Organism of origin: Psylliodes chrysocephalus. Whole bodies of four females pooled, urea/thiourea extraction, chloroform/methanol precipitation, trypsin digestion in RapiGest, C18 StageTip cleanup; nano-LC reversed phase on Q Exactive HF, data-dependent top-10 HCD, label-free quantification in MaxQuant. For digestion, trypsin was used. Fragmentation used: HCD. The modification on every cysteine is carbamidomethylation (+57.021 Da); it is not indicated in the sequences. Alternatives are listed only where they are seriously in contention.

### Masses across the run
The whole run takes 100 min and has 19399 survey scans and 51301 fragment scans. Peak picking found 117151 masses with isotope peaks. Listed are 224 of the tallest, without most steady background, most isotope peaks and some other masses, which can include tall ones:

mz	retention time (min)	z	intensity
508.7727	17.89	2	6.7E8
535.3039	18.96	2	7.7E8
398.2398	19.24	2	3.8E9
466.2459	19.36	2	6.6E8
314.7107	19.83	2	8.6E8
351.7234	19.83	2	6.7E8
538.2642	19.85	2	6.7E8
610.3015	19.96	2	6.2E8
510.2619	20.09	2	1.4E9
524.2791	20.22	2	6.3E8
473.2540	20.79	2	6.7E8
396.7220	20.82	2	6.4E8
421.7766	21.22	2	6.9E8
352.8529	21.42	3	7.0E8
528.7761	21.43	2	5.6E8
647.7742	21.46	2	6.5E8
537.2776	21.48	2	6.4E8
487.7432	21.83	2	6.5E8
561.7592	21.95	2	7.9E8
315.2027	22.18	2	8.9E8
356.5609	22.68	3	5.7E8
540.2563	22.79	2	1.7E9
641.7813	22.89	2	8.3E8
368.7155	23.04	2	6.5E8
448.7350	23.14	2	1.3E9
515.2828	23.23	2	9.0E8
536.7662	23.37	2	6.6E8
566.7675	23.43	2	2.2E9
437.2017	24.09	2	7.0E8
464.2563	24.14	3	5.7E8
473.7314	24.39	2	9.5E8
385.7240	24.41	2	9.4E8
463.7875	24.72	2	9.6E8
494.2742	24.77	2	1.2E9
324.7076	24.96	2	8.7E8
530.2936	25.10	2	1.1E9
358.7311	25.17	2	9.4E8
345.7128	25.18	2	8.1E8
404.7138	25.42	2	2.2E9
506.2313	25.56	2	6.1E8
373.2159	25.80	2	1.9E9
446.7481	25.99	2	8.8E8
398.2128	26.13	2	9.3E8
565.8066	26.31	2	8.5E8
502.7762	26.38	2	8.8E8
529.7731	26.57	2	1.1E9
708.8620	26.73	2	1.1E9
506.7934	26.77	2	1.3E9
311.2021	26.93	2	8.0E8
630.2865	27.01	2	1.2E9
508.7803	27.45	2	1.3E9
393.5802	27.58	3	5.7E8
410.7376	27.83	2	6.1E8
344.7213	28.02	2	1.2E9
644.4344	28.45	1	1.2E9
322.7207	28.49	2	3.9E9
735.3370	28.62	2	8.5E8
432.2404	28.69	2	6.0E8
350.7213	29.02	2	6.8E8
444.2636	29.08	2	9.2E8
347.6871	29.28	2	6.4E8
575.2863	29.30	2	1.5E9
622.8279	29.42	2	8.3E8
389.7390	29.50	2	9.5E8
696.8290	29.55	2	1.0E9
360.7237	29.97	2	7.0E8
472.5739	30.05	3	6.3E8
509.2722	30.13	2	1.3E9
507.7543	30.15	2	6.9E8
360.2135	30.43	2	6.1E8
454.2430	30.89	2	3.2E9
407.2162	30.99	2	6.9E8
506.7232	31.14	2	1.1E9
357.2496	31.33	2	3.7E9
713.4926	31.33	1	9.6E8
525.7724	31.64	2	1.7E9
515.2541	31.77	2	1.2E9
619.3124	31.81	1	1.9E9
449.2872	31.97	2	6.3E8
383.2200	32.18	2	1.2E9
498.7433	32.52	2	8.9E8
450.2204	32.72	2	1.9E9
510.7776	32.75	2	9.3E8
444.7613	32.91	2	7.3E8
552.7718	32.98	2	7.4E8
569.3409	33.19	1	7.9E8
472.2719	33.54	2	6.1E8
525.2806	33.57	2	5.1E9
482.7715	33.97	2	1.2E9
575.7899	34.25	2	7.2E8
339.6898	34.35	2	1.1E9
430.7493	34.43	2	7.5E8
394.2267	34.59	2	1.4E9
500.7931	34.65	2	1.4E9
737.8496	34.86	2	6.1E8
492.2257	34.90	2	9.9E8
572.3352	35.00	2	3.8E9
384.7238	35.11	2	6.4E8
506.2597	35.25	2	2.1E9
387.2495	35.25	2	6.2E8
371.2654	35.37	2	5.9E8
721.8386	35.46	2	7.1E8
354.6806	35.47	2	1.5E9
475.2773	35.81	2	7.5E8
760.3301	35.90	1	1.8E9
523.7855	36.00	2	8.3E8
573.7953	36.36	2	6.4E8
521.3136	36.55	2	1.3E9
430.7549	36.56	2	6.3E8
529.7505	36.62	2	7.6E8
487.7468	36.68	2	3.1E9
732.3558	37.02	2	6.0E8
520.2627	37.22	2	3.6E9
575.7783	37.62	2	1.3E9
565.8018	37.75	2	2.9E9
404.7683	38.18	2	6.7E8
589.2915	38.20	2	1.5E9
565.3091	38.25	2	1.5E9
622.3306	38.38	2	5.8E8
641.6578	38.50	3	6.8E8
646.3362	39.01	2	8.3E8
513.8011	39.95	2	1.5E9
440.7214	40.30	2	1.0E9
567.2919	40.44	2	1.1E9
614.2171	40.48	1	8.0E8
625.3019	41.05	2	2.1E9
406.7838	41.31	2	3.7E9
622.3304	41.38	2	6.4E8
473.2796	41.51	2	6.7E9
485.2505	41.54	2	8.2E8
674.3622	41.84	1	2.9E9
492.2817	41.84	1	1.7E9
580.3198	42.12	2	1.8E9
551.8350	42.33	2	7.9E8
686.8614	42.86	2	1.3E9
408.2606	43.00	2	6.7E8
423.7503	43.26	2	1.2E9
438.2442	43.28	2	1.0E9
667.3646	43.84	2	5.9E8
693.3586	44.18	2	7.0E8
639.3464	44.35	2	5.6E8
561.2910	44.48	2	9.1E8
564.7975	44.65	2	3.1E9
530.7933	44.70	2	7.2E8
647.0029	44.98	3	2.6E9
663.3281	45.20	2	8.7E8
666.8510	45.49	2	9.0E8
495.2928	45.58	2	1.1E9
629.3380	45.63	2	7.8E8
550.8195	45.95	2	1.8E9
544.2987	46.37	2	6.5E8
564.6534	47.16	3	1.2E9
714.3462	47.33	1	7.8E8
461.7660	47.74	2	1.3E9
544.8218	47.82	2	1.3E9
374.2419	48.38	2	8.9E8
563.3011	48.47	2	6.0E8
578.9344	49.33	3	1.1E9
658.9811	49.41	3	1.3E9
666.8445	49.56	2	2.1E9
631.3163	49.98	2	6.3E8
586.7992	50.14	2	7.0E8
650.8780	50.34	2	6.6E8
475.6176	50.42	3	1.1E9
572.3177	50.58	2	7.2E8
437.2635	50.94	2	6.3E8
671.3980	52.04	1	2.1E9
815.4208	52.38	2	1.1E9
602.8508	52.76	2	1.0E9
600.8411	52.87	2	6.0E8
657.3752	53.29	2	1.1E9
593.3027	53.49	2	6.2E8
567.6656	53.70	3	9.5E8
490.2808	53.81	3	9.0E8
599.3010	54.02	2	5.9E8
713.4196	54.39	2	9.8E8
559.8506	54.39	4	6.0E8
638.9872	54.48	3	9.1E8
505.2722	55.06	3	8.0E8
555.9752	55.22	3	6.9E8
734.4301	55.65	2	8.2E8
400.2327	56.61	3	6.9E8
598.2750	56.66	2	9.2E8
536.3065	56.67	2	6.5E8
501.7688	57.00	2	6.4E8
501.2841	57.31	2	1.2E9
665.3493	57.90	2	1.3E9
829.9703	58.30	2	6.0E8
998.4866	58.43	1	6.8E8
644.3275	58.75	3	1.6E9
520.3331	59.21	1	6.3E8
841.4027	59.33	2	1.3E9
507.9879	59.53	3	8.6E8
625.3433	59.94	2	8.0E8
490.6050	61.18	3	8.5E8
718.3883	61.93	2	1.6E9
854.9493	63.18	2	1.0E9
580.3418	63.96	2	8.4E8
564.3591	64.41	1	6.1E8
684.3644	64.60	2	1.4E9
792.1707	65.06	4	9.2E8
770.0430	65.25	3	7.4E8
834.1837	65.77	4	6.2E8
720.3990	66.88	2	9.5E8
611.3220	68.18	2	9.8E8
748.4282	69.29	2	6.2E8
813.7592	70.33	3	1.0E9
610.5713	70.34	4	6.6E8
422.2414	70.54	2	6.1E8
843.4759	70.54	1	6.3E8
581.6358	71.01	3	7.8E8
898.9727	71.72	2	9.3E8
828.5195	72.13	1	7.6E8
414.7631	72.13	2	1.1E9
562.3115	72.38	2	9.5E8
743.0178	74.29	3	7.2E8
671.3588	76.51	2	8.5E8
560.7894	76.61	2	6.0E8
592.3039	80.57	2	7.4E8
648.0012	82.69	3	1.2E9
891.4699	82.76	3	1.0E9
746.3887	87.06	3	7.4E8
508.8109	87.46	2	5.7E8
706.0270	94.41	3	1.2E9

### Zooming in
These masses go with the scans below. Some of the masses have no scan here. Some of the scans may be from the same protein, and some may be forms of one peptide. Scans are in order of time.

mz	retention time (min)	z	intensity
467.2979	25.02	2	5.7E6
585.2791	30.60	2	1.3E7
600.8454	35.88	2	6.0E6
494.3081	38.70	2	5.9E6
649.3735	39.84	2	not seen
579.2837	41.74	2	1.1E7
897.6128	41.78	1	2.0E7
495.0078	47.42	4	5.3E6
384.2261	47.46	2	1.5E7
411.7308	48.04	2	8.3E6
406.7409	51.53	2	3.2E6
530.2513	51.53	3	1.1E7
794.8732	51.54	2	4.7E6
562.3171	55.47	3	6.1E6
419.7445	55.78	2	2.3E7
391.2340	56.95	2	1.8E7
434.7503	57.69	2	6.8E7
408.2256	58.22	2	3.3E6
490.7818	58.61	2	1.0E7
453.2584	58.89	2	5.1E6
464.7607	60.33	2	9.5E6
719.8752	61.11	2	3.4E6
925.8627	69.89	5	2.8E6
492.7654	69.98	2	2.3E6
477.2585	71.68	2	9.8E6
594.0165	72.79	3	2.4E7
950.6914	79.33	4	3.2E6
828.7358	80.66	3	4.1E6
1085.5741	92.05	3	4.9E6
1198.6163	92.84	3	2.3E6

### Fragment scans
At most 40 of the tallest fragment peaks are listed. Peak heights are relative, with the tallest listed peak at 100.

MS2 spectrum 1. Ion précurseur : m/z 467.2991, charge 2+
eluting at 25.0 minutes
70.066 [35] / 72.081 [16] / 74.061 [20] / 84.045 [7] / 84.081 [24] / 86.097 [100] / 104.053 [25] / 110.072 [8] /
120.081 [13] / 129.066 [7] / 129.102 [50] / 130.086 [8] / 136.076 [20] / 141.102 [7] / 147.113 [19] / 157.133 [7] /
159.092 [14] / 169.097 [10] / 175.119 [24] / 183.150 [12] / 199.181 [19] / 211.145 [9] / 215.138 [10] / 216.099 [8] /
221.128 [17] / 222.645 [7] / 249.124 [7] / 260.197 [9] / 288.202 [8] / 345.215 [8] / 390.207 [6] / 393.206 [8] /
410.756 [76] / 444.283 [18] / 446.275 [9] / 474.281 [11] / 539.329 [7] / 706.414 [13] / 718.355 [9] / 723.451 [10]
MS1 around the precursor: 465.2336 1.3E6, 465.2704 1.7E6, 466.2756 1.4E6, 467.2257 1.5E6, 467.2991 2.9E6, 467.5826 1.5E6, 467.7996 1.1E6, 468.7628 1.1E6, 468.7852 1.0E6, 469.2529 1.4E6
Assignments:
| m/z | ion |
|---|---|
| 147.113 | y1 +K |
| 539.329 | y5 |
| 723.451 | y7 +AL |
| 410.756 | y8^2+ +P |
| 211.145 | b2 +LP |
| 129.102 | y1-18 |
| 130.086 | y1-17 |
| 183.150 | a2 |
| 141.102 | PA-28 internal |
| 169.097 | PA internal |
| 70.066 | immonium P |
| 84.081 | immonium K-17 |
| 86.097 | immonium L/I |
| 110.072 | immonium H |
Sequences that fit:
#1 LPALHIAAK 0.98

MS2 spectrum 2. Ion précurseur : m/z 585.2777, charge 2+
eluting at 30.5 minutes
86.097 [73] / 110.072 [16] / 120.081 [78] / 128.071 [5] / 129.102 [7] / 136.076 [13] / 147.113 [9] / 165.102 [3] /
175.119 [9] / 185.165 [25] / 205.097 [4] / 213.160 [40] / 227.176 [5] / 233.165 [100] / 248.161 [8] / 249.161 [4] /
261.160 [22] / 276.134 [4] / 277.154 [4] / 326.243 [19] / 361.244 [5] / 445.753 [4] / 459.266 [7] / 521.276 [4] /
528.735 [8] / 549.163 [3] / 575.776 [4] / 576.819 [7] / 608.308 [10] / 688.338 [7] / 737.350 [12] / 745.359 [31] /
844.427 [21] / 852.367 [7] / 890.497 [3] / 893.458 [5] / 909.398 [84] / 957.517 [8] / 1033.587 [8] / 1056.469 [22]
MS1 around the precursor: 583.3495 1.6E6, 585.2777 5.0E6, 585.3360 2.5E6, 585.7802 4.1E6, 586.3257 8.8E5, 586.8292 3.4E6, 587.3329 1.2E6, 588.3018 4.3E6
Assignments:
| m/z | ion |
|---|---|
| 147.113 | y1 +K |
| 248.161 | y2 +T |
| 361.244 | y3 +I |
| 521.276 | y4 +C |
| 608.308 | y5 +S |
| 737.350 | y6 +E |
| 909.398 | y8 +GD |
| 1056.469 | y9 +F |
| 528.735 | y9^2+ |
| 261.160 | b2 +LF |
| 129.102 | y1-18 |
| 233.165 | a2 |
| 205.097 | FG internal |
| 86.097 | immonium L/I |
| 120.081 | immonium F |
Sequences that fit:
#1 LFGDESCITK 0.99
Further peaks fit a co-eluting peptide: VLIVGGGDGGVAR (2+, m/z 585.34): y1 175.119, b2 213.160, b3 326.243, y5 459.266, y8 688.338, y9 745.359, y10 844.427, y11 957.517

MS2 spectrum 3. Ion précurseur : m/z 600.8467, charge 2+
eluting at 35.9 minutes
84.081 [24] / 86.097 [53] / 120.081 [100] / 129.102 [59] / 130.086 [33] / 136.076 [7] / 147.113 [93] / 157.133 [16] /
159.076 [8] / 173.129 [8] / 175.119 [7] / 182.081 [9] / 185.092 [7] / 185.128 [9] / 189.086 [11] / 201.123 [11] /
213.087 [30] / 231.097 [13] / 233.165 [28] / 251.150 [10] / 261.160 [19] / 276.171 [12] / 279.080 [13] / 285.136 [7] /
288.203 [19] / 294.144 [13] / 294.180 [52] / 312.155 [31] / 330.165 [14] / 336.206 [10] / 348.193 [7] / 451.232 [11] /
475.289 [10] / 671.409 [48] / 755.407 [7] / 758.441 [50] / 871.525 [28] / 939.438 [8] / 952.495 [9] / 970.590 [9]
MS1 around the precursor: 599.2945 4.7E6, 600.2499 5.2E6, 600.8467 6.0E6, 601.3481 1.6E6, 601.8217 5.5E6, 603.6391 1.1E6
Assignments:
| m/z | ion |
|---|---|
| 147.113 | y1 +K |
| 475.289 | y5 |
| 671.409 | y7 +PV |
| 336.206 | y7^2+ |
| 758.441 | y8 +S |
| 871.525 | y9 +L |
| 970.590 | y10 +V |
| 231.097 | b2 +ET |
| 330.165 | b3 +V |
| 129.102 | y1-18 |
| 130.086 | y1-17 |
| 213.087 | b2-18 |
| 312.155 | b3-18 |
| 173.129 | TV-28 internal |
| 185.092 | SP internal |
| 201.123 | TV internal |
| 84.081 | immonium K-17 |
| 86.097 | immonium L/I |
Sequences that fit:
#1 ETVLSPVAGSIK 0.99

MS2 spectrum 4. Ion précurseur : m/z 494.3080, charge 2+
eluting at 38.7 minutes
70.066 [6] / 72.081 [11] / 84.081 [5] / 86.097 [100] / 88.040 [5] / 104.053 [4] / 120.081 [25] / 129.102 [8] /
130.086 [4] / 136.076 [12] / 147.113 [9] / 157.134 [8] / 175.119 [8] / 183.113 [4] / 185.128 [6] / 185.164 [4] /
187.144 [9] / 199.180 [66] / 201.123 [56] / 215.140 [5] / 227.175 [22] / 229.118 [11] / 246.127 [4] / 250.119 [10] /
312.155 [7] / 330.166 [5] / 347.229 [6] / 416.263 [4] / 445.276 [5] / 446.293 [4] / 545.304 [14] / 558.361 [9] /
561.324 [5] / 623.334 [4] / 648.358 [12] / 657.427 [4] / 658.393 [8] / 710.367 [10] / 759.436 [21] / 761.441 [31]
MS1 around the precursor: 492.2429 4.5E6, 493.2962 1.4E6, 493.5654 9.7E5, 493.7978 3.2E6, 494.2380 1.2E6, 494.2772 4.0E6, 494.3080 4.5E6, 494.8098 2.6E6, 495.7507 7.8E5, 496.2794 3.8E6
Assignments:
| m/z | ion |
|---|---|
| 147.113 | y1 +K |
| 347.229 | y3 +TV |
| 446.293 | y4 +V |
| 561.324 | y5 +D |
| 648.358 | y6 +S |
| 761.441 | y7 +L |
| 227.175 | b2 +LI |
| 129.102 | y1-18 |
| 130.086 | y1-17 |
| 215.140 | y4-17^2+ |
| 199.180 | a2 |
| 183.113 | LS-18 internal |
| 201.123 | LS internal |
| 72.081 | immonium V |
| 84.081 | immonium K-17 |
| 86.097 | immonium L/I |
| 88.040 | immonium D |
Sequences that fit:
#1 LILSDVTVK 0.99
Further peaks fit a co-eluting peptide: DITLEQIR (2+, m/z 494.28): y1 175.119, b2 229.118, b3 330.166, y3 416.263, y4 545.304, y5 658.393, y6 759.436

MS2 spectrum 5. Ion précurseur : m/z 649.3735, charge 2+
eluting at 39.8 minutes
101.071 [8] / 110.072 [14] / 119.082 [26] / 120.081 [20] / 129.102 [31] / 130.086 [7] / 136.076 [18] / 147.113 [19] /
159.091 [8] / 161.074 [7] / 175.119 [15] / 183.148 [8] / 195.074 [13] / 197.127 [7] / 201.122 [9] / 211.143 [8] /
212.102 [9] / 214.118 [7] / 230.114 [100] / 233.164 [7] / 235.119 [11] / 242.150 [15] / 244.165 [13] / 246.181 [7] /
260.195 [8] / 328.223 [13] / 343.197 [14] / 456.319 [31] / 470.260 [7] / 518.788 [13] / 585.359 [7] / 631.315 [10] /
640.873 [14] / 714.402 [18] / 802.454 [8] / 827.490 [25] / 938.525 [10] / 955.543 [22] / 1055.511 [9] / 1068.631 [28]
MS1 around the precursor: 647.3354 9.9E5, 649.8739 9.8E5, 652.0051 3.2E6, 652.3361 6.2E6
Assignments:
| m/z | ion |
|---|---|
| 147.113 | y1 +K |
| 246.181 | y2 +V |
| 456.319 | y4 +PL |
| 585.359 | y5 +E |
| 714.402 | y6 +E |
| 827.490 | y7 +I |
| 955.543 | y8 +Q |
| 1068.631 | y9 +I |
| 230.114 | b2 +TQ |
| 343.197 | b3 +I |
| 129.102 | y1-18 |
| 130.086 | y1-17 |
| 938.525 | y8-17 |
| 212.102 | b2-18 |
| 183.148 | PL-28 internal |
| 211.143 | PL internal |
| 242.150 | QI internal |
| 101.071 | immonium Q |
Sequences that fit:
#1 TQIQIEEPLVK 0.99

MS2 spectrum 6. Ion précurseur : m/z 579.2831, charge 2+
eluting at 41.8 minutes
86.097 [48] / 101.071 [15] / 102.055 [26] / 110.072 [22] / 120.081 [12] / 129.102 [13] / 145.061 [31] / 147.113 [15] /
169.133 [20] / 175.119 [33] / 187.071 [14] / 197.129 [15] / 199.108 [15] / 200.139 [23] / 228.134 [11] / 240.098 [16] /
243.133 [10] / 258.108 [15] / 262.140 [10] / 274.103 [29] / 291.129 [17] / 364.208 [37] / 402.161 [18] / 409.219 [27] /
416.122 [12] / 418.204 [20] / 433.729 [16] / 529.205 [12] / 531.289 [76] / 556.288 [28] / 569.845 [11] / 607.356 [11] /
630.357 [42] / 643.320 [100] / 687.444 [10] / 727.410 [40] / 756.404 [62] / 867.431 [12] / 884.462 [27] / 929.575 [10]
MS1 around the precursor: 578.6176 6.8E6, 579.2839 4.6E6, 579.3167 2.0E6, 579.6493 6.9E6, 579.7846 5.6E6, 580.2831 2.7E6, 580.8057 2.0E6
Assignments:
| m/z | ion |
|---|---|
| 175.119 | y1 +R |
| 409.219 | y3 +SF |
| 556.288 | y4 +F |
| 643.320 | y5 +S |
| 756.404 | y6 +L |
| 884.462 | y7 +Q |
| 145.061 | b2 +SG |
| 274.103 | b3 +E |
| 402.161 | b4 +Q |
| 867.431 | y7-17 |
| 433.729 | y7-18^2+ |
| 187.071 | GE internal |
| 240.098 | EQ-18 internal |
| 258.108 | EQ internal |
| 86.097 | immonium L/I |
| 101.071 | immonium Q |
| 102.055 | immonium E |
| 120.081 | immonium F |
Sequences that fit:
#1 SGEQLSFSFR 0.99

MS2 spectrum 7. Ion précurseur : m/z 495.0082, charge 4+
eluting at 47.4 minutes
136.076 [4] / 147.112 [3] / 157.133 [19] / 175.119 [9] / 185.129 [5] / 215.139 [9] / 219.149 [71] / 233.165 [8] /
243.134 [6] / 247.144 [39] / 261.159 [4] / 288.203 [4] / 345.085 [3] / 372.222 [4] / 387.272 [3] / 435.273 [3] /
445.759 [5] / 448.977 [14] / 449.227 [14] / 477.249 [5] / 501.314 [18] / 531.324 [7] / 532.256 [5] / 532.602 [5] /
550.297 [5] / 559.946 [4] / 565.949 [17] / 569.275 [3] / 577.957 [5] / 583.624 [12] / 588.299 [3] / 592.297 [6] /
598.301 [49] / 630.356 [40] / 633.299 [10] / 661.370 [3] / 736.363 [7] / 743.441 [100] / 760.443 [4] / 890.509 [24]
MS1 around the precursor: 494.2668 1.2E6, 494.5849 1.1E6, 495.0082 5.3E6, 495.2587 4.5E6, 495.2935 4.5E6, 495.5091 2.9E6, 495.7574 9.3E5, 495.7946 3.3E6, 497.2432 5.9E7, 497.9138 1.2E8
Assignments: no ion series assigned
Sequences that fit: none found
Several fragments fit a peptide of similar m/z: VFLENVIR (2+, m/z 495.29): y1 175.119, b2 247.144, y2 288.203, y3 387.272, y4 501.314, y5 630.356, y6 743.441, y7 890.509

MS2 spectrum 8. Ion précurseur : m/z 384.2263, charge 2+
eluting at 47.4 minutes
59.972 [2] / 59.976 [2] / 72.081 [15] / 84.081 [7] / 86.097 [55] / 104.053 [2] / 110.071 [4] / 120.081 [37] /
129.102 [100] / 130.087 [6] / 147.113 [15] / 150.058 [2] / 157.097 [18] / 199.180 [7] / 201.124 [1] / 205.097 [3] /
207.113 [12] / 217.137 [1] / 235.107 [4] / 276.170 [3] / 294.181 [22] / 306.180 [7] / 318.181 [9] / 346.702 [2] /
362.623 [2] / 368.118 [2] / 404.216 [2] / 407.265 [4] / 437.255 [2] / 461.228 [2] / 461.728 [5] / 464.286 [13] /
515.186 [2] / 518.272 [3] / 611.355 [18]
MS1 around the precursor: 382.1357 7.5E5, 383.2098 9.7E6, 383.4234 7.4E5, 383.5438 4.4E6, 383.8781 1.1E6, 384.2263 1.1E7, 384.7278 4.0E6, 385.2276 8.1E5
Assignments:
| m/z | ion |
|---|---|
| 147.113 | y1 +K |
| 294.181 | y2 +F |
| 407.265 | y3 +I |
| 464.286 | y4 +G |
| 611.355 | y5 +F |
| 306.180 | y5^2+ |
| 157.097 | b2 +GV |
| 130.087 | y1-17 |
| 129.102 | a2 |
| 276.170 | a3 |
| 205.097 | FG internal |
| 318.181 | FGI internal |
| 72.081 | immonium V |
| 84.081 | immonium K-17 |
| 86.097 | immonium L/I |
| 120.081 | immonium F |
Sequences that fit:
#1 GVFGIFK 0.99

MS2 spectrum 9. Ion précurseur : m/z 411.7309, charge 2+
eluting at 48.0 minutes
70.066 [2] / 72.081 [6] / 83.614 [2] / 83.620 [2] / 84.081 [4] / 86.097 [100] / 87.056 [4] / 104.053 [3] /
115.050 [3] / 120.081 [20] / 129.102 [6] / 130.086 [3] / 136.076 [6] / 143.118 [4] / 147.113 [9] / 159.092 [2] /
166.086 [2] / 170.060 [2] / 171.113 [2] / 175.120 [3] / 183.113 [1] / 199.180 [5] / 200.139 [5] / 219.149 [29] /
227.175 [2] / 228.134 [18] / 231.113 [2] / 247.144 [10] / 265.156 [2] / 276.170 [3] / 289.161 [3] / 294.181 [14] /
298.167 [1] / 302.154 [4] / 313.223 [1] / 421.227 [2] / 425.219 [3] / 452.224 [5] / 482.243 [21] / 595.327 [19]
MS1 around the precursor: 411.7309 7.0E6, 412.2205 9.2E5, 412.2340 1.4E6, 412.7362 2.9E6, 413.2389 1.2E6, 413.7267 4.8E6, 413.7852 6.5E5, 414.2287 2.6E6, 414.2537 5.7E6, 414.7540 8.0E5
Assignments:
| m/z | ion |
|---|---|
| 147.113 | y1 +K |
| 294.181 | y2 +F |
| 425.219 | y3 +M |
| 482.243 | y4 +G |
| 595.327 | y5 +L |
| 298.167 | y5^2+ |
| 115.050 | b2 +GG |
| 228.134 | b3 +I |
| 129.102 | y1-18 |
| 130.086 | y1-17 |
| 276.170 | y2-18 |
| 87.056 | a2 |
| 200.139 | a3 |
| 143.118 | GI-28 internal |
| 171.113 | GI internal |
| 199.180 | IL-28 internal |
| 227.175 | IL internal |
| 302.154 | LGM internal |
| 84.081 | immonium K-17 |
| 86.097 | immonium L/I |
| 104.053 | immonium M |
| 120.081 | immonium F |
Sequences that fit:
#1 GGILGMFK 0.99

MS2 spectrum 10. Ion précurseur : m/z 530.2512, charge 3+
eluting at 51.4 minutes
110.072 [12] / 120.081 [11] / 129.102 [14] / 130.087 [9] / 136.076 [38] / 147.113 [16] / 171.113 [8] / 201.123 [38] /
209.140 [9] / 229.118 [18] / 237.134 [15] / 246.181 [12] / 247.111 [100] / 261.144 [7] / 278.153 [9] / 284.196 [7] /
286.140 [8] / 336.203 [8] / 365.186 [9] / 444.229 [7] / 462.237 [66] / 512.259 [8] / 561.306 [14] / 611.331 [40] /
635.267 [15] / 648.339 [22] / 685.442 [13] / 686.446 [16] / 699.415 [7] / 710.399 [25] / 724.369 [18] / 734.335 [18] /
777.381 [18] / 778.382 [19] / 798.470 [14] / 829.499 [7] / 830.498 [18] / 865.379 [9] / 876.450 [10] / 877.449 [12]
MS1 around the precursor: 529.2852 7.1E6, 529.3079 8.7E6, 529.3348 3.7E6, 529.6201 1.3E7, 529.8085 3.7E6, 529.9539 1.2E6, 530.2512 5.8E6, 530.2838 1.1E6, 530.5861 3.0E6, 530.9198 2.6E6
Assignments:
| m/z | ion |
|---|---|
| 147.113 | y1 +K |
| 278.153 | y2 +M |
| 365.186 | y3 +S |
| 462.237 | y4 +P |
| 561.306 | y5 +V |
| 724.369 | y6 +Y |
| 635.267 | b5 |
| 734.335 | b6 +V |
| 865.379 | b7 +M |
| 129.102 | y1-18 |
| 130.087 | y1-17 |
| 444.229 | y4-18 |
| 120.081 | immonium F |
| 136.076 | immonium Y |
Sequences that fit:
#1 DDKFEVMYVPSMK 0.99
Further peaks fit a co-eluting peptide: HVVFGAVVEGMDVVK (3+, m/z 529.29): b2 237.134, y2 246.181, b3 336.203, b6 611.331, y6 648.339, b7 710.399, y7 777.381, y8 876.450

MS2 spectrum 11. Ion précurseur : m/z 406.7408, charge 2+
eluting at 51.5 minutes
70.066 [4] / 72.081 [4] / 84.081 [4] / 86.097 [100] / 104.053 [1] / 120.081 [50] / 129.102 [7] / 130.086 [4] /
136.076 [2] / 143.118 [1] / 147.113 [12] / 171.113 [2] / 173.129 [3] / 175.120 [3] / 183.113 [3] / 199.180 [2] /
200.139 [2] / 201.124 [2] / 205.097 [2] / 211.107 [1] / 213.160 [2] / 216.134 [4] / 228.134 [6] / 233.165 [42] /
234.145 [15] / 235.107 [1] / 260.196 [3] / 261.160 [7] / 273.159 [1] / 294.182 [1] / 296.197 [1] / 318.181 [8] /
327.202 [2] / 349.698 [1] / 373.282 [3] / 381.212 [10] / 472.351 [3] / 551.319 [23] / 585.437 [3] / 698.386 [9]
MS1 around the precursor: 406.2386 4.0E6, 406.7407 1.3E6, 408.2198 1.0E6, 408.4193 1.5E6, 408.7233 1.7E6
Assignments:
| m/z | ion |
|---|---|
| 147.113 | y1 +K |
| 234.145 | y2 +S |
| 381.212 | y3 +F |
| 551.319 | y5 +GL |
| 698.386 | y6 +F |
| 349.698 | y6^2+ |
| 261.160 | b2 +LF |
| 318.181 | b3 +G |
| 129.102 | y1-18 |
| 130.086 | y1-17 |
| 216.134 | y2-18 |
| 233.165 | a2 |
| 143.118 | GL-28 internal |
| 171.113 | GL internal |
| 205.097 | FG internal |
| 235.107 | FS internal |
| 84.081 | immonium K-17 |
| 86.097 | immonium L/I |
| 120.081 | immonium F |
Sequences that fit:
#1 LFGLFSK isolated at M+1 0.50
#2 LFGIFSK isolated at M+1 0.50

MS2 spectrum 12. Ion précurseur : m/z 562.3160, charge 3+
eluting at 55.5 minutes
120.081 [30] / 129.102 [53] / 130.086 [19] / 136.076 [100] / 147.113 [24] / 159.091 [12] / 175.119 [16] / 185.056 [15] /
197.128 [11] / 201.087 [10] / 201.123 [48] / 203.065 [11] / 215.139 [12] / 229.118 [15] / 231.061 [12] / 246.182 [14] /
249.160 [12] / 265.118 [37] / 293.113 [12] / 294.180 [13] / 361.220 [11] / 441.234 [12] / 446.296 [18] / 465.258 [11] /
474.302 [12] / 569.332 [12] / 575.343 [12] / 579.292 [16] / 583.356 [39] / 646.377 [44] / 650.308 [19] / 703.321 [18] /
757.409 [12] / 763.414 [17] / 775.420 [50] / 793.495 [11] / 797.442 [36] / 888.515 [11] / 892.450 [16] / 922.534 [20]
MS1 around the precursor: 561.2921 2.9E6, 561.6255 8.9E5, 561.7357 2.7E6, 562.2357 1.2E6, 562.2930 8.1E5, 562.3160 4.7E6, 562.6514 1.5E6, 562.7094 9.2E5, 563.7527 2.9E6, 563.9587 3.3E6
Assignments:
| m/z | ion |
|---|---|
| 147.113 | y1 +K |
| 246.182 | y2 +V |
| 446.296 | y4 +SL |
| 575.343 | y5 +E |
| 646.377 | y6 +A |
| 775.420 | y7 +E |
| 888.515 | y8 +I |
| 229.118 | b2 +DI |
| 797.442 | b7 |
| 129.102 | y1-18 |
| 130.086 | y1-17 |
| 215.139 | y4-17^2+ |
| 757.409 | y7-18 |
| 201.123 | a2 |
| 441.234 | PLTE internal |
Sequences that fit:
#1 DIKPLTEIEAESLVK 0.99

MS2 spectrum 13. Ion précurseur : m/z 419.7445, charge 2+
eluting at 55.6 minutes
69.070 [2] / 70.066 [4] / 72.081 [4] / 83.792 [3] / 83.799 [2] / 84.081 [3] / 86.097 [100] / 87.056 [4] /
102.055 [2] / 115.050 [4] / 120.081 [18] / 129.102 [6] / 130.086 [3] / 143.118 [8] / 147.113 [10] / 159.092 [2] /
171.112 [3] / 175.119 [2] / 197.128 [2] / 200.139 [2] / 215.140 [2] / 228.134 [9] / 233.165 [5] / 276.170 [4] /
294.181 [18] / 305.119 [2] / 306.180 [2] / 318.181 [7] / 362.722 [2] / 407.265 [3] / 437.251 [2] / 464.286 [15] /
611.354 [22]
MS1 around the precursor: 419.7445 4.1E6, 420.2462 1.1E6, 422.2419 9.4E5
Assignments:
| m/z | ion |
|---|---|
| 147.113 | y1 +K |
| 294.181 | y2 +F |
| 407.265 | y3 +I |
| 464.286 | y4 +G |
| 611.354 | y5 +F |
| 306.180 | y5^2+ |
| 362.722 | y6^2+ +L |
| 115.050 | b2 +GG |
| 228.134 | b3 +L |
| 129.102 | y1-18 |
| 130.086 | y1-17 |
| 276.170 | y2-18 |
| 87.056 | a2 |
| 200.139 | a3 |
| 143.118 | GL-28 internal |
| 171.112 | GL internal |
| 318.181 | GLF internal |
| 84.081 | immonium K-17 |
| 86.097 | immonium L/I |
| 120.081 | immonium F |
Sequences that fit:
#1 GGLFGIFK 0.50
#2 GGIFGIFK 0.50

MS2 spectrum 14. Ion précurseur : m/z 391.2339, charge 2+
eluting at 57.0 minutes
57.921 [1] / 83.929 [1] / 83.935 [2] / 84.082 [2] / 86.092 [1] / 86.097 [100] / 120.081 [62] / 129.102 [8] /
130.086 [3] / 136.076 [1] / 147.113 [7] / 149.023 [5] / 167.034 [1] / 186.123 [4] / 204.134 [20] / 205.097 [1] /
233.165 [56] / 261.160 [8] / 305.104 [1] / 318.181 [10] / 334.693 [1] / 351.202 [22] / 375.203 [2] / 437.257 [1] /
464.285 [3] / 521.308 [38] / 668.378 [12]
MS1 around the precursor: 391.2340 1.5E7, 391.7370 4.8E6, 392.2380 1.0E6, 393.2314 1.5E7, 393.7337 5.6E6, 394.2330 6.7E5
Assignments:
| m/z | ion |
|---|---|
| 147.113 | y1 +K |
| 204.134 | y2 +G |
| 351.202 | y3 +F |
| 464.285 | y4 +L |
| 521.308 | y5 +G |
| 668.378 | y6 +F |
| 334.693 | y6^2+ |
| 261.160 | b2 +LF |
| 318.181 | b3 +G |
| 129.102 | y1-18 |
| 130.086 | y1-17 |
| 186.123 | y2-18 |
| 233.165 | a2 |
| 205.097 | FG internal |
| 375.203 | GLFG internal |
| 84.082 | immonium K-17 |
| 86.097 | immonium L/I |
| 120.081 | immonium F |
Sequences that fit:
#1 LFGLFGK 0.99

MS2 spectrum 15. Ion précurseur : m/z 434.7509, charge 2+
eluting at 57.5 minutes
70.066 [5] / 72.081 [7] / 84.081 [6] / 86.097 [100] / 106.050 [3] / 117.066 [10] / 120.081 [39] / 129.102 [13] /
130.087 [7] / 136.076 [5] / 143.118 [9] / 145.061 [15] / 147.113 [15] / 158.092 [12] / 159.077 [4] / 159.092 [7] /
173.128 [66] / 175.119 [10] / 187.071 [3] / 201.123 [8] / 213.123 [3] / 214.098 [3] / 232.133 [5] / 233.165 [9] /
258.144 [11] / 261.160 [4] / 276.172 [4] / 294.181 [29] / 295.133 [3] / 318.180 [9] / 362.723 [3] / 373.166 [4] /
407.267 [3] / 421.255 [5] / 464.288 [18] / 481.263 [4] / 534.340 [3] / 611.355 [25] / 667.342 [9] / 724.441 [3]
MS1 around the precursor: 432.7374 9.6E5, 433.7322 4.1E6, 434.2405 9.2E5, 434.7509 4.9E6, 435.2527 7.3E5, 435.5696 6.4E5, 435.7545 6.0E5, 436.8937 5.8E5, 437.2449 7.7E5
Assignments:
| m/z | ion |
|---|---|
| 147.113 | y1 +K |
| 294.181 | y2 +F |
| 407.267 | y3 +I |
| 464.288 | y4 +G |
| 611.355 | y5 +F |
| 724.441 | y6 +L |
| 362.723 | y6^2+ |
| 145.061 | b2 +SG |
| 258.144 | b3 +L |
| 129.102 | y1-18 |
| 130.087 | y1-17 |
| 276.172 | y2-18 |
| 117.066 | a2 |
| 233.165 | LF-28 internal |
| 261.160 | LF internal |
| 318.180 | GLF internal |
| 84.081 | immonium K-17 |
| 86.097 | immonium L/I |
| 120.081 | immonium F |
Sequences that fit:
#1 SGLFGIFK 0.50
#2 SGIFGIFK 0.50

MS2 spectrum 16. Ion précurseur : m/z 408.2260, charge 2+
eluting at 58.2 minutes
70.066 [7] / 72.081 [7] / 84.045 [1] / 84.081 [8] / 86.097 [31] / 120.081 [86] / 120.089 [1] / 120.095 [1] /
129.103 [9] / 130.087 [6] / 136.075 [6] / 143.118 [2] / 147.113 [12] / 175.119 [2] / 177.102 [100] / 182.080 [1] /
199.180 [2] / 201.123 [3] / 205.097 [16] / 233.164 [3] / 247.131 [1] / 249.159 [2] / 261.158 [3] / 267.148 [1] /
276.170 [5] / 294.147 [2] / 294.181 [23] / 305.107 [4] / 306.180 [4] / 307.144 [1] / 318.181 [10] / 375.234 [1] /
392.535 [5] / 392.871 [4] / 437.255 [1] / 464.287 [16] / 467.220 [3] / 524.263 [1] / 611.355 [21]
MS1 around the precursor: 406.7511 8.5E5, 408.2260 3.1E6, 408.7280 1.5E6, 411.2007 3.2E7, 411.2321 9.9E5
Assignments:
| m/z | ion |
|---|---|
| 147.113 | y1 +K |
| 294.181 | y2 +F |
| 464.287 | y4 +GI |
| 611.355 | y5 +F |
| 306.180 | y5^2+ |
| 205.097 | b2 +GF |
| 129.103 | y1-18 |
| 130.087 | y1-17 |
| 276.170 | y2-18 |
| 177.102 | a2 |
| 233.164 | IF-28 internal |
| 261.158 | IF internal |
| 318.181 | FGI internal |
| 84.081 | immonium K-17 |
| 86.097 | immonium L/I |
| 120.081 | immonium F |
Sequences that fit:
#1 GFFGIFK 0.60

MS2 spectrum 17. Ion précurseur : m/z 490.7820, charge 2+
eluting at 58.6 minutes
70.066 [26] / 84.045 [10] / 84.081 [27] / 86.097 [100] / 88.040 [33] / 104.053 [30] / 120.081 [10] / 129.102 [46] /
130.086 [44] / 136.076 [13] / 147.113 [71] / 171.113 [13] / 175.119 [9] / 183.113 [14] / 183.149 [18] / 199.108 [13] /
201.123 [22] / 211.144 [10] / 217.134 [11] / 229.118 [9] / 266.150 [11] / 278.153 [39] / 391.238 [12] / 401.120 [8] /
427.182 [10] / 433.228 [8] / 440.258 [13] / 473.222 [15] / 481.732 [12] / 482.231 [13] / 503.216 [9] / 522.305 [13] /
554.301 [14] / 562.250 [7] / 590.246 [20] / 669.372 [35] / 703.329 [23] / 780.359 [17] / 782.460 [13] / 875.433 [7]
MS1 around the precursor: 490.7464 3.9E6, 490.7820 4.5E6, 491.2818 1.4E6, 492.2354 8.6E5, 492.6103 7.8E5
Assignments:
| m/z | ion |
|---|---|
| 175.119 | y1 +R |
| 522.305 | y4 +SIF |
| 669.372 | y5 +F |
| 782.460 | y6 +I |
| 440.258 | y7^2+ +P |
| 199.108 | b2 +TP |
| 171.113 | a2 |
| 70.066 | immonium P |
| 86.097 | immonium L/I |
| 120.081 | immonium F |
Sequences that fit:
#1 TPIFSIFR 0.99

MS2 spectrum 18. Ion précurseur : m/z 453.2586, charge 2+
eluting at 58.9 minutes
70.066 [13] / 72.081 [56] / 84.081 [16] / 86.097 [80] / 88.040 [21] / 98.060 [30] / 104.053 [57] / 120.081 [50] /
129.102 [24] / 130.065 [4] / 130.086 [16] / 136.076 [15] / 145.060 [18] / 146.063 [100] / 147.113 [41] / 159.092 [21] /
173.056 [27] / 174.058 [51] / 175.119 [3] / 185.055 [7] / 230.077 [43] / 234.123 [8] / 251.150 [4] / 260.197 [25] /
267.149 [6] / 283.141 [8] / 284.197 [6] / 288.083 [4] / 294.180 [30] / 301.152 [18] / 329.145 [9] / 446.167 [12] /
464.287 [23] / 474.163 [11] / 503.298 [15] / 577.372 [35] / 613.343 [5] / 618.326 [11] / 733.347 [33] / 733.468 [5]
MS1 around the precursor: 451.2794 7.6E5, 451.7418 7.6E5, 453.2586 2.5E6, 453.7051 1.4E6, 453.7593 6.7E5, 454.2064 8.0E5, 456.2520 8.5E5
Assignments:
| m/z | ion |
|---|---|
| 147.113 | y1 +K |
| 294.180 | y2 +F |
| 464.287 | y4 +GI |
| 577.372 | y5 +L |
| 733.468 | y7 +GV |
| 173.056 | b2 +DG |
| 230.077 | b3 +G |
| 329.145 | b4 +V |
| 129.102 | y1-18 |
| 130.086 | y1-17 |
| 88.040 | a1 |
| 145.060 | a2 |
| 301.152 | a4 |
| 284.197 | LGI internal |
| 72.081 | immonium V |
| 84.081 | immonium K-17 |
| 86.097 | immonium L/I |
| 120.081 | immonium F |
Sequences that fit:
#1 DGGVLGIFK 0.99

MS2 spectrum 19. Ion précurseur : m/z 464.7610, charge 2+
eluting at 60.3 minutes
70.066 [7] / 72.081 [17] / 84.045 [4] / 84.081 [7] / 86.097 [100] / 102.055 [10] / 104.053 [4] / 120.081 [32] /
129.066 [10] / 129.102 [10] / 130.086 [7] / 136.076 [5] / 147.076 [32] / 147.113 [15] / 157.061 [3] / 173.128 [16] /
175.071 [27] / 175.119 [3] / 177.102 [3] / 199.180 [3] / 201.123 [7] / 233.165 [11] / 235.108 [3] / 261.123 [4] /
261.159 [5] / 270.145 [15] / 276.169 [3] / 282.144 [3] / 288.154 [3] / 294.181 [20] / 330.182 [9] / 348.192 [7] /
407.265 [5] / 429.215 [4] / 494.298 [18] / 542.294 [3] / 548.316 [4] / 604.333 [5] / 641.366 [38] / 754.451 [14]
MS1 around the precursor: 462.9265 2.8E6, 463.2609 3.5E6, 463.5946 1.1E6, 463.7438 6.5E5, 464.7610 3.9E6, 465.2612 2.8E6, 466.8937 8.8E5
Assignments:
| m/z | ion |
|---|---|
| 147.113 | y1 +K |
| 294.181 | y2 +F |
| 407.265 | y3 +L |
| 494.298 | y4 +S |
| 641.366 | y5 +F |
| 754.451 | y6 +I |
| 175.071 | b2 +SS |
| 288.154 | b3 +I |
| 129.102 | y1-18 |
| 130.086 | y1-17 |
| 276.169 | y2-18 |
| 157.061 | b2-18 |
| 270.145 | b3-18 |
| 147.076 | a2 |
| 173.128 | SI-28 internal |
| 201.123 | SI internal |
| 233.165 | IF-28 internal |
| 235.108 | FS internal |
| 261.159 | IF internal |
| 330.182 | SIF-18 internal |
| 348.192 | SIF internal |
| 84.081 | immonium K-17 |
| 86.097 | immonium L/I |
| 120.081 | immonium F |
Sequences that fit:
#1 SSIFSLFK 0.99

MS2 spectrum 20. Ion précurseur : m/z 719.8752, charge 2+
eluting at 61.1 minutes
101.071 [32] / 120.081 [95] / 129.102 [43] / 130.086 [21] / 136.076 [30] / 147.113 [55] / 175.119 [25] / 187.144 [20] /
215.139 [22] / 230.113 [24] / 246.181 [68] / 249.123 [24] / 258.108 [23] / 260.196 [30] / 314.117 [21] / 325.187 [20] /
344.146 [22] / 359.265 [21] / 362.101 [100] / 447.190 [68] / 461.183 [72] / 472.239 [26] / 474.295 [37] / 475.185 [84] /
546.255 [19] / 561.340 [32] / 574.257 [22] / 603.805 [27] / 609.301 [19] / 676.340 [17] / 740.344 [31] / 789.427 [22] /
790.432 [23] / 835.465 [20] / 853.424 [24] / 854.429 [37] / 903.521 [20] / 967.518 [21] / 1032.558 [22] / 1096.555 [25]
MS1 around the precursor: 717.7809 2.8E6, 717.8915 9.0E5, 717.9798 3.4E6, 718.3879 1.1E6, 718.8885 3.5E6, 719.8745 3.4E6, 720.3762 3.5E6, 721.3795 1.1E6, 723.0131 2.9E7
Assignments:
| m/z | ion |
|---|---|
| 147.113 | y1 +K |
| 474.295 | y4 +VID |
| 676.340 | y6 +SD |
| 129.102 | y1-18 |
| 130.086 | y1-17 |
| 120.081 | immonium F |
Sequences that fit:
#1 KFERMASDVIDK 0.60
#2 LTQELLM[+15.9949]SLSMR isolated at M+1 0.05

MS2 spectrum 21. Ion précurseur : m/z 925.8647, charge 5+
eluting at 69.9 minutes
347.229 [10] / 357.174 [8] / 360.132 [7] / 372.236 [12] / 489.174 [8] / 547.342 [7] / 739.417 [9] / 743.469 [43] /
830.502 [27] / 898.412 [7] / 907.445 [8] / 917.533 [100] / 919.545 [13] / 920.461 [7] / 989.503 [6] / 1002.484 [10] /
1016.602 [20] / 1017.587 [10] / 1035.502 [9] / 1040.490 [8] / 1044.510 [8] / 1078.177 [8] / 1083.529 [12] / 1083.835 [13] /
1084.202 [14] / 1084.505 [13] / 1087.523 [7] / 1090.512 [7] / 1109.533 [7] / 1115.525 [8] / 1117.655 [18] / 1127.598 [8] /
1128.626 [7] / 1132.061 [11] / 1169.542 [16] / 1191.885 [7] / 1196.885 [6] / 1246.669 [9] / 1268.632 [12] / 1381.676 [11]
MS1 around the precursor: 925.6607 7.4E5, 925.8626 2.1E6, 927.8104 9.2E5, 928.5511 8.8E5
Assignments:
| m/z | ion |
|---|---|
| 347.229 | y3 +SIK |
| 547.342 | y5 +TV |
| 743.469 | y7 +PV |
| 372.236 | y7^2+ |
| 830.502 | y8 +S |
| 917.533 | y9 +S |
| 1016.602 | y10 +V |
| 1117.655 | y11 +T |
| 1246.669 | y12 +E |
| 360.132 | b3 +NMN |
| 489.174 | b4 +E |
| 1002.484 | b25^3+ |
| 1040.490 | b26^3+ +N |
| 1083.529 | b27^3+ +E |
Sequences that fit:
#1 NMNESIDFLNNEVDKYHDVRPIIFTNEQETVSSPVTVSIK isolated at M+3 0.80

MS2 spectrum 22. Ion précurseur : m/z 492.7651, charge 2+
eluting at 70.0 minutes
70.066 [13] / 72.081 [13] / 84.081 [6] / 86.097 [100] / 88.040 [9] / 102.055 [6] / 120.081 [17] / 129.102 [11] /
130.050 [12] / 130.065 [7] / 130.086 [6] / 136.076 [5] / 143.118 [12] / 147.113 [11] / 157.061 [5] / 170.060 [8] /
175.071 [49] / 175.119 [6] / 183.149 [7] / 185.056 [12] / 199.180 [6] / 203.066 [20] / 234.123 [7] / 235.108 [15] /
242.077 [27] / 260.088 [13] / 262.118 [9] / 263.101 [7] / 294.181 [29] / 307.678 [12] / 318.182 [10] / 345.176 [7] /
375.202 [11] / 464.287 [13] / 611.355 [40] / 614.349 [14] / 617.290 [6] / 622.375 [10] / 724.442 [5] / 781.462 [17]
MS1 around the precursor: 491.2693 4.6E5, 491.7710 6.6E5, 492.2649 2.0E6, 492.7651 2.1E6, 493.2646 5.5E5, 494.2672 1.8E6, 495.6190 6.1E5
Assignments:
| m/z | ion |
|---|---|
| 147.113 | y1 +K |
| 294.181 | y2 +F |
| 464.287 | y4 +GI |
| 611.355 | y5 +F |
| 724.442 | y6 +I |
| 781.462 | y7 +G |
| 203.066 | b2 +DS |
| 260.088 | b3 +G |
| 129.102 | y1-18 |
| 130.086 | y1-17 |
| 185.056 | b2-18 |
| 242.077 | b3-18 |
| 88.040 | a1 |
| 175.071 | a2 |
| 318.182 | GIF internal |
| 375.202 | GIFG internal |
| 84.081 | immonium K-17 |
| 86.097 | immonium L/I |
| 120.081 | immonium F |
Sequences that fit:
#1 DSGIFGIFK isolated at M+1 0.50
#2 DSGLFGIFK isolated at M+1 0.50

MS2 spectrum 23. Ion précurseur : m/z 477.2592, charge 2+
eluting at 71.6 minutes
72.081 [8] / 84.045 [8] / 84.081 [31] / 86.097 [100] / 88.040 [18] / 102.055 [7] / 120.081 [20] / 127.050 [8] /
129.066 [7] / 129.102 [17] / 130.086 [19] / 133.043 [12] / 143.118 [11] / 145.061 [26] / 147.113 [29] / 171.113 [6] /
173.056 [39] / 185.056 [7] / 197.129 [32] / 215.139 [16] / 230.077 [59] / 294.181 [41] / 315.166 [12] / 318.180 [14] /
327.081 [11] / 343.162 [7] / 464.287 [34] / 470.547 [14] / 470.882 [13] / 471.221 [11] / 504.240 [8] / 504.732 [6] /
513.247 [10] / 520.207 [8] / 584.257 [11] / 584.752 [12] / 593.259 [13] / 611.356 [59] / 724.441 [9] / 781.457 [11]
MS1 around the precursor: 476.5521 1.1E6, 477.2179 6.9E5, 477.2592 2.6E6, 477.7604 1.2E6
Assignments:
| m/z | ion |
|---|---|
| 147.113 | y1 +K |
| 294.181 | y2 +F |
| 464.287 | y4 +GI |
| 611.356 | y5 +F |
| 724.441 | y6 +L |
| 781.457 | y7 +G |
| 173.056 | b2 +DG |
| 230.077 | b3 +G |
| 343.162 | b4 +L |
| 129.102 | y1-18 |
| 130.086 | y1-17 |
| 88.040 | a1 |
| 145.061 | a2 |
| 315.166 | a4 |
| 143.118 | GL-28 internal |
| 171.113 | GL internal |
| 318.180 | GLF internal |
| 84.081 | immonium K-17 |
| 86.097 | immonium L/I |
| 120.081 | immonium F |
Sequences that fit:
#1 DGGLFGIFK 0.99

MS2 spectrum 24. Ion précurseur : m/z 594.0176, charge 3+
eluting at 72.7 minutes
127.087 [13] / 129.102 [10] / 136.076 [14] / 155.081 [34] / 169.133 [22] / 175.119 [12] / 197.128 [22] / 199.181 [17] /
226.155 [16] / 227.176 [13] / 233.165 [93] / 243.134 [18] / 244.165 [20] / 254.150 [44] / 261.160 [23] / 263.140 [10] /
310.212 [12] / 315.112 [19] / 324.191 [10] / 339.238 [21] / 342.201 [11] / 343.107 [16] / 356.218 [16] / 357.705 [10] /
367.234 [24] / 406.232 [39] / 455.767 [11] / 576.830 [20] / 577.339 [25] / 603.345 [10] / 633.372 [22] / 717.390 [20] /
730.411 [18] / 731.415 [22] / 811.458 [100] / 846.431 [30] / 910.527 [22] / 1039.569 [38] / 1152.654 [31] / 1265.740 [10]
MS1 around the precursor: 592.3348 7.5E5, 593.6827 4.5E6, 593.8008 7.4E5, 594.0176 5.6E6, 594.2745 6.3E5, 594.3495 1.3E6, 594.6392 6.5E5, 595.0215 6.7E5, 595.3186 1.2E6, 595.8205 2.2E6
Assignments:
| m/z | ion |
|---|---|
| 175.119 | y1 +R |
| 357.705 | y6^2+ |
| 811.458 | y7 +P |
| 406.232 | y7^2+ |
| 910.527 | y8 +V |
| 455.767 | y8^2+ |
| 1039.569 | y9 +E |
| 1152.654 | y10 +I |
| 576.830 | y10^2+ |
| 1265.740 | y11 +I |
| 633.372 | y11^2+ |
| 261.160 | b2 +FL |
| 233.165 | a2 |
| 127.087 | GP-28 internal |
| 155.081 | GP internal |
| 169.133 | PV-28 internal |
| 197.128 | PV internal |
| 199.181 | II-28 internal |
| 227.176 | II internal |
| 243.134 | IE internal |
| 254.150 | GPV internal |
| 310.212 | PVI internal |
| 324.191 | IEV-18 internal |
| 342.201 | IEV internal |
| 356.218 | IIE internal |
| 367.234 | LGPV internal |
Sequences that fit:
#1 FLGPVIIEVPHFAALR isolated at M+1 0.99

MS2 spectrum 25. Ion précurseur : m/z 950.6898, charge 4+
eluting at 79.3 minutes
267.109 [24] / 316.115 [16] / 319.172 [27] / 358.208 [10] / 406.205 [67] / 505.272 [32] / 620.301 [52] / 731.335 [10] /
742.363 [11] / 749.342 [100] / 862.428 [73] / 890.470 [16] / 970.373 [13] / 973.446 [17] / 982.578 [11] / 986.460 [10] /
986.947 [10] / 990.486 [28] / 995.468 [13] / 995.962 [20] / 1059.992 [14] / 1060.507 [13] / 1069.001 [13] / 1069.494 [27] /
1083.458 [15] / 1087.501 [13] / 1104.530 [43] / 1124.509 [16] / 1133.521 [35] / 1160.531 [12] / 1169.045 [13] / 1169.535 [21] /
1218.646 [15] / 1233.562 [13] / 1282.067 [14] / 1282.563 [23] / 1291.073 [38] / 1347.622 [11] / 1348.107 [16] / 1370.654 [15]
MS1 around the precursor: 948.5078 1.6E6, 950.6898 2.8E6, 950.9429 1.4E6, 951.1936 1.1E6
Assignments:
| m/z | ion |
|---|---|
| 319.172 | y3 +SGR |
| 406.205 | y4 +S |
| 505.272 | y5 +V |
| 620.301 | y6 +D |
| 749.342 | y7 +E |
| 862.428 | y8 +L |
| 990.486 | y9 +Q |
| 1104.530 | y10 +N |
| 731.335 | y13^2+ +EDL |
| 267.109 | b2 +EH |
| 970.373 | b9 |
| 1083.458 | b10 +I |
| 995.468 | b18^2+ |
| 1069.001 | b19^2+ +F |
| 1133.521 | b20^2+ +E |
| 1169.045 | b21^2+ +A |
| 1233.562 | b22^2+ +E |
| 1291.073 | b23^2+ +D |
| 1347.622 | b24^2+ +L |
| 1160.531 | b31^3+ |
| 1087.501 | y10-17 |
| 986.460 | b18-18^2+ |
| 986.947 | b18-17^2+ |
| 1059.992 | b19-18^2+ |
| 1124.509 | b20-18^2+ |
| 1282.067 | b23-18^2+ |
| 1282.563 | b23-17^2+ |
| 316.115 | AED internal |
| 995.962 | b18^2+ 13C |
| 1069.494 | b19^2+ 13C |
Sequences that fit:
#1 EHSVDASEDILNQVLHDSFEAEDLNQLEDVSSGR isolated at M+2 0.98

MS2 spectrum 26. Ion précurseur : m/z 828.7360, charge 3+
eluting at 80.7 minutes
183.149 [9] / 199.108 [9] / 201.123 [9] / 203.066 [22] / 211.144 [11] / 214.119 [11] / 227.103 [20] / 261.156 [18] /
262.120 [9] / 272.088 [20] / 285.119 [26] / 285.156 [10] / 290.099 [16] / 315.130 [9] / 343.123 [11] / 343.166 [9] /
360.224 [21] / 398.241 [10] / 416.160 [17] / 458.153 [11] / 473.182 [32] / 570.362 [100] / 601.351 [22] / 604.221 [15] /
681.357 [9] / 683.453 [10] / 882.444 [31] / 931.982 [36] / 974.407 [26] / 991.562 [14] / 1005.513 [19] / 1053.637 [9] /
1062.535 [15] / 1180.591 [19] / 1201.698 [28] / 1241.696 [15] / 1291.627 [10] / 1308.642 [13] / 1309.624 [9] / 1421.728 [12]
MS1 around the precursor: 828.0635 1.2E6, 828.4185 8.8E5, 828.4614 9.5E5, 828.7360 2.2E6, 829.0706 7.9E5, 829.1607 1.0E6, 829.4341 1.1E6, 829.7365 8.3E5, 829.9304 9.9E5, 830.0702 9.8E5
Assignments:
| m/z | ion |
|---|---|
| 360.224 | y3 +NVK |
| 1180.591 | y10 |
| 1308.642 | y11 +Q |
| 1421.728 | y12 +L |
| 882.444 | y15^2+ +NDL |
| 931.982 | y16^2+ +V |
| 1005.513 | y17^2+ +F |
| 1062.535 | y18^2+ +N |
| 203.066 | b2 +SD |
| 290.099 | b3 +S |
| 1291.627 | y11-17 |
| 272.088 | b3-18 |
| 343.123 | b4-18 |
| 458.153 | b5-17 |
Sequences that fit:
#1 SDSANFVNDLLQSFDDKLDNVK 0.90

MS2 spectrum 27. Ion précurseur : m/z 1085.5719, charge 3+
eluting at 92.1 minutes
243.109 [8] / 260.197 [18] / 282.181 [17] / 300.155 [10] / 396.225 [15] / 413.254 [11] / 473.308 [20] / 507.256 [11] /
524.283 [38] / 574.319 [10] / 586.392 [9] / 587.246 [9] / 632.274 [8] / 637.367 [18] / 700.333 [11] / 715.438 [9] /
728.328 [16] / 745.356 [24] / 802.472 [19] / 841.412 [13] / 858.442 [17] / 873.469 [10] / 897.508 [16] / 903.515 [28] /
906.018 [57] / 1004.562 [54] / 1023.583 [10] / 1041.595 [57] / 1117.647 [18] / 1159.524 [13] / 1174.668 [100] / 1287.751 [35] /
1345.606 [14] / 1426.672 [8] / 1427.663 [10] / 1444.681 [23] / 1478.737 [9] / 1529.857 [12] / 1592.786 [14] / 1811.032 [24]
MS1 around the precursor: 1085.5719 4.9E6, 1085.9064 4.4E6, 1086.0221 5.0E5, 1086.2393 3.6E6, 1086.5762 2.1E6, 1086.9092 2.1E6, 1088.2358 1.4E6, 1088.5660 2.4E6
Assignments:
| m/z | ion |
|---|---|
| 260.197 | y2 +IK |
| 473.308 | y4 +NV |
| 586.392 | y5 +I |
| 715.438 | y6 +E |
| 802.472 | y7 +S |
| 903.515 | y8 +T |
| 1004.562 | y9 +T |
| 1117.647 | y10 +L |
| 1174.668 | y11 +G |
| 1287.751 | y12 +L |
| 1529.857 | y14 +NQ |
| 1811.032 | y17 +PLA |
| 906.018 | y17^2+ |
| 300.155 | b3 +LAD |
| 632.274 | b6 +MSN |
| 745.356 | b7 +L |
| 858.442 | b8 +L |
| 1159.524 | b11 +GED |
| 1345.606 | b12 +W |
| 1444.681 | b13 +V |
| 897.508 | y17-17^2+ |
| 728.328 | b7-17 |
| 841.412 | b8-17 |
| 1426.672 | b13-18 |
| 1427.663 | b13-17 |
| 243.109 | NQ internal |
| 282.181 | PLA internal |
| 396.225 | PLAN internal |
| 524.283 | PLANQ internal |
| 637.367 | PLANQL internal |
Sequences that fit:
#1 LADMSNLLGEDWVPLANQLGLTTSEINVIK 0.99

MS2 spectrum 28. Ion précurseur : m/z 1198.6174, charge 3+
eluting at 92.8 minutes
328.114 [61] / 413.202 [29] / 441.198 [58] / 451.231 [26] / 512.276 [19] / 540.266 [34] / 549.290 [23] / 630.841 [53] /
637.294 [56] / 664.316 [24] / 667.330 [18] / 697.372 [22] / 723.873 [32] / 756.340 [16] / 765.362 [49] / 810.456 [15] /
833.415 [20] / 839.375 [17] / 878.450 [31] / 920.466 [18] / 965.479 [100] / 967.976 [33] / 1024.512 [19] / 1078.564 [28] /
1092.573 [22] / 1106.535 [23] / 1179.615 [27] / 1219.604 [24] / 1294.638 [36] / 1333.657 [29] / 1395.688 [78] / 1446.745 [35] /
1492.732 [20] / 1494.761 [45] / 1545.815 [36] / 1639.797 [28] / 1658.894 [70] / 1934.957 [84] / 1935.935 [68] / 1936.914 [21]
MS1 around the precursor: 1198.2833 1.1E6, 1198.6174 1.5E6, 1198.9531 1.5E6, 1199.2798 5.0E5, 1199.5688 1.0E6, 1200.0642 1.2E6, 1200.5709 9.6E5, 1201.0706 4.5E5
Assignments:
| m/z | ion |
|---|---|
| 549.290 | y5 |
| 664.316 | y6 +D |
| 765.362 | y7 +T |
| 878.450 | y8 +L |
| 965.479 | y9 +S |
| 1078.564 | y10 +I |
| 1179.615 | y11 +T |
| 1294.638 | y12 +D |
| 1395.688 | y13 +T |
| 1494.761 | y14 +V |
| 1934.957 | y18 |
| 967.976 | y18^2+ |
| 1024.512 | y19^2+ +L |
| 637.294 | b6 |
| 833.415 | b8 +PV |
| 1106.535 | b10 +CI |
| 1219.604 | b11 +L |
| 1333.657 | b12 +N |
| 1446.745 | b13 +I |
| 1545.815 | b14 +V |
| 1658.894 | b15 +L |
| 328.114 | PDD internal |
| 441.198 | LPDD internal |
| 451.231 | PPQQ internal |
| 540.266 | PDDIV internal |
| 697.372 | PVCILN internal |
Sequences that fit:
#1 GEPPQQPVCILNIVLPDDIVTDTISLTDSDSLK isolated at M+1 0.99

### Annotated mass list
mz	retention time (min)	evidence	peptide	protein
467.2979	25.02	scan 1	LPALHIAAK	Ankyrin-2 (A0A9P0CU19)
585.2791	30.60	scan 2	LFGDESCITK	K Homology domain-containing protein (A0A9P0G7W7)
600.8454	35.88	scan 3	ETVLSPVAGSIK	Ankyrin-2 (A0A9P0CU19)
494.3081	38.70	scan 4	LILSDVTVK	Ankyrin-2 (A0A9P0CU19)
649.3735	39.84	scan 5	TQIQIEEPLVK	Ankyrin-2 (A0A9P0CU19)
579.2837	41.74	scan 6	SGEQLSFSFR	Ankyrin-2 (A0A9P0CU19)
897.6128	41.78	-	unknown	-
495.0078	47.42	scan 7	unknown	-
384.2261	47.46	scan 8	GVFGIFK	Ankyrin-2 (A0A9P0CU19)
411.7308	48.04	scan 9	GGILGMFK	Ankyrin-2 (A0A9P0CU19)
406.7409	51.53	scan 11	LFGLFSK isolated at M+1 (I or L uncertain)	Ankyrin-2 (A0A9P0CU19)
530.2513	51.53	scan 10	DDKFEVMYVPSMK	K Homology domain-containing protein (A0A9P0G7W7)
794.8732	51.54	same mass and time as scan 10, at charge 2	DDKFEVMYVPSMK	K Homology domain-containing protein (A0A9P0G7W7)
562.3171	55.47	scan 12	DIKPLTEIEAESLVK	Ankyrin-2 (A0A9P0CU19)
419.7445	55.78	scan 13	GGLFGIFK (I or L uncertain)	Ankyrin-2 (A0A9P0CU19)
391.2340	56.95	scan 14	LFGLFGK	Ankyrin-2 (A0A9P0CU19)
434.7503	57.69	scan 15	SGLFGIFK (I or L uncertain)	Ankyrin-2 (A0A9P0CU19)
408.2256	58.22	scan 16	GFFGIFK (uncertain)	Ankyrin-2 (A0A9P0CU19), if the peptide is right
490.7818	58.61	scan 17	TPIFSIFR	Ankyrin-2 (A0A9P0CU19)
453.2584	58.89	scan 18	DGGVLGIFK	Ankyrin-2 (A0A9P0CU19)
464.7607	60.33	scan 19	SSIFSLFK	Ankyrin-2 (A0A9P0CU19)
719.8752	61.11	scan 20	KFERMASDVIDK (uncertain)	Ankyrin-2 (A0A9P0CU19), if the peptide is right
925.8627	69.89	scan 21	NMNESIDFLNNEVDKYHDVRPIIFTNEQETVSSPVTVSIK isolated at M+3 (uncertain)	Ankyrin-2 (A0A9P0CU19), if the peptide is right
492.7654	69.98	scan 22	DSGIFGIFK isolated at M+1 (I or L uncertain)	Ankyrin-2 (A0A9P0CU19)
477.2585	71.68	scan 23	DGGLFGIFK	Ankyrin-2 (A0A9P0CU19)
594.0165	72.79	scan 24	FLGPVIIEVPHFAALR isolated at M+1	Ankyrin-2 (A0A9P0CU19)
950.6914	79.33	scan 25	EHSVDASEDILNQVLHDSFEAEDLNQLEDVSSGR isolated at M+2	Ankyrin-2 (A0A9P0CU19)
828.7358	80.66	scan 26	SDSANFVNDLLQSFDDKLDNVK	Ankyrin-2 (A0A9P0CU19)
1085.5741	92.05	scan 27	LADMSNLLGEDWVPLANQLGLTTSEINVIK	Ankyrin-2 (A0A9P0CU19)
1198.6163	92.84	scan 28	GEPPQQPVCILNIVLPDDIVTDTISLTDSDSLK isolated at M+1	Ankyrin-2 (A0A9P0CU19)

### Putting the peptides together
- Scans 1, 3, 4, 5, 6, 8, 9, 11, 12, 13, 14, 15, 17, 18, 19, 22, 23, 24, 25, 26, 27 and 28: 22 peptides of Ankyrin-2 (PSYICH_LOCUS9290, A0A9P0CU19). These scans cover residues 183-191, 998-1013, 1032-1065, 1322-1331, 1366-1398, 1416-1445, 2160-2166, 2467-2475, 2587-2595, 2655-2663, 3191-3198, 3453-3461, 4101-4115, 4156-4167, 5399-5405, 5702-5712, 5741-5748, 6164-6171, 7051-7057 and 7637-7658 of its 8567 residues. Scans 16, 20 and 21 may belong here too.
- Scans 2 and 10: 2 peptides of K Homology domain-containing protein (PSYICH_LOCUS2350, A0A9P0G7W7). These scans cover residues 56-68 and 106-115 of its 130 residues.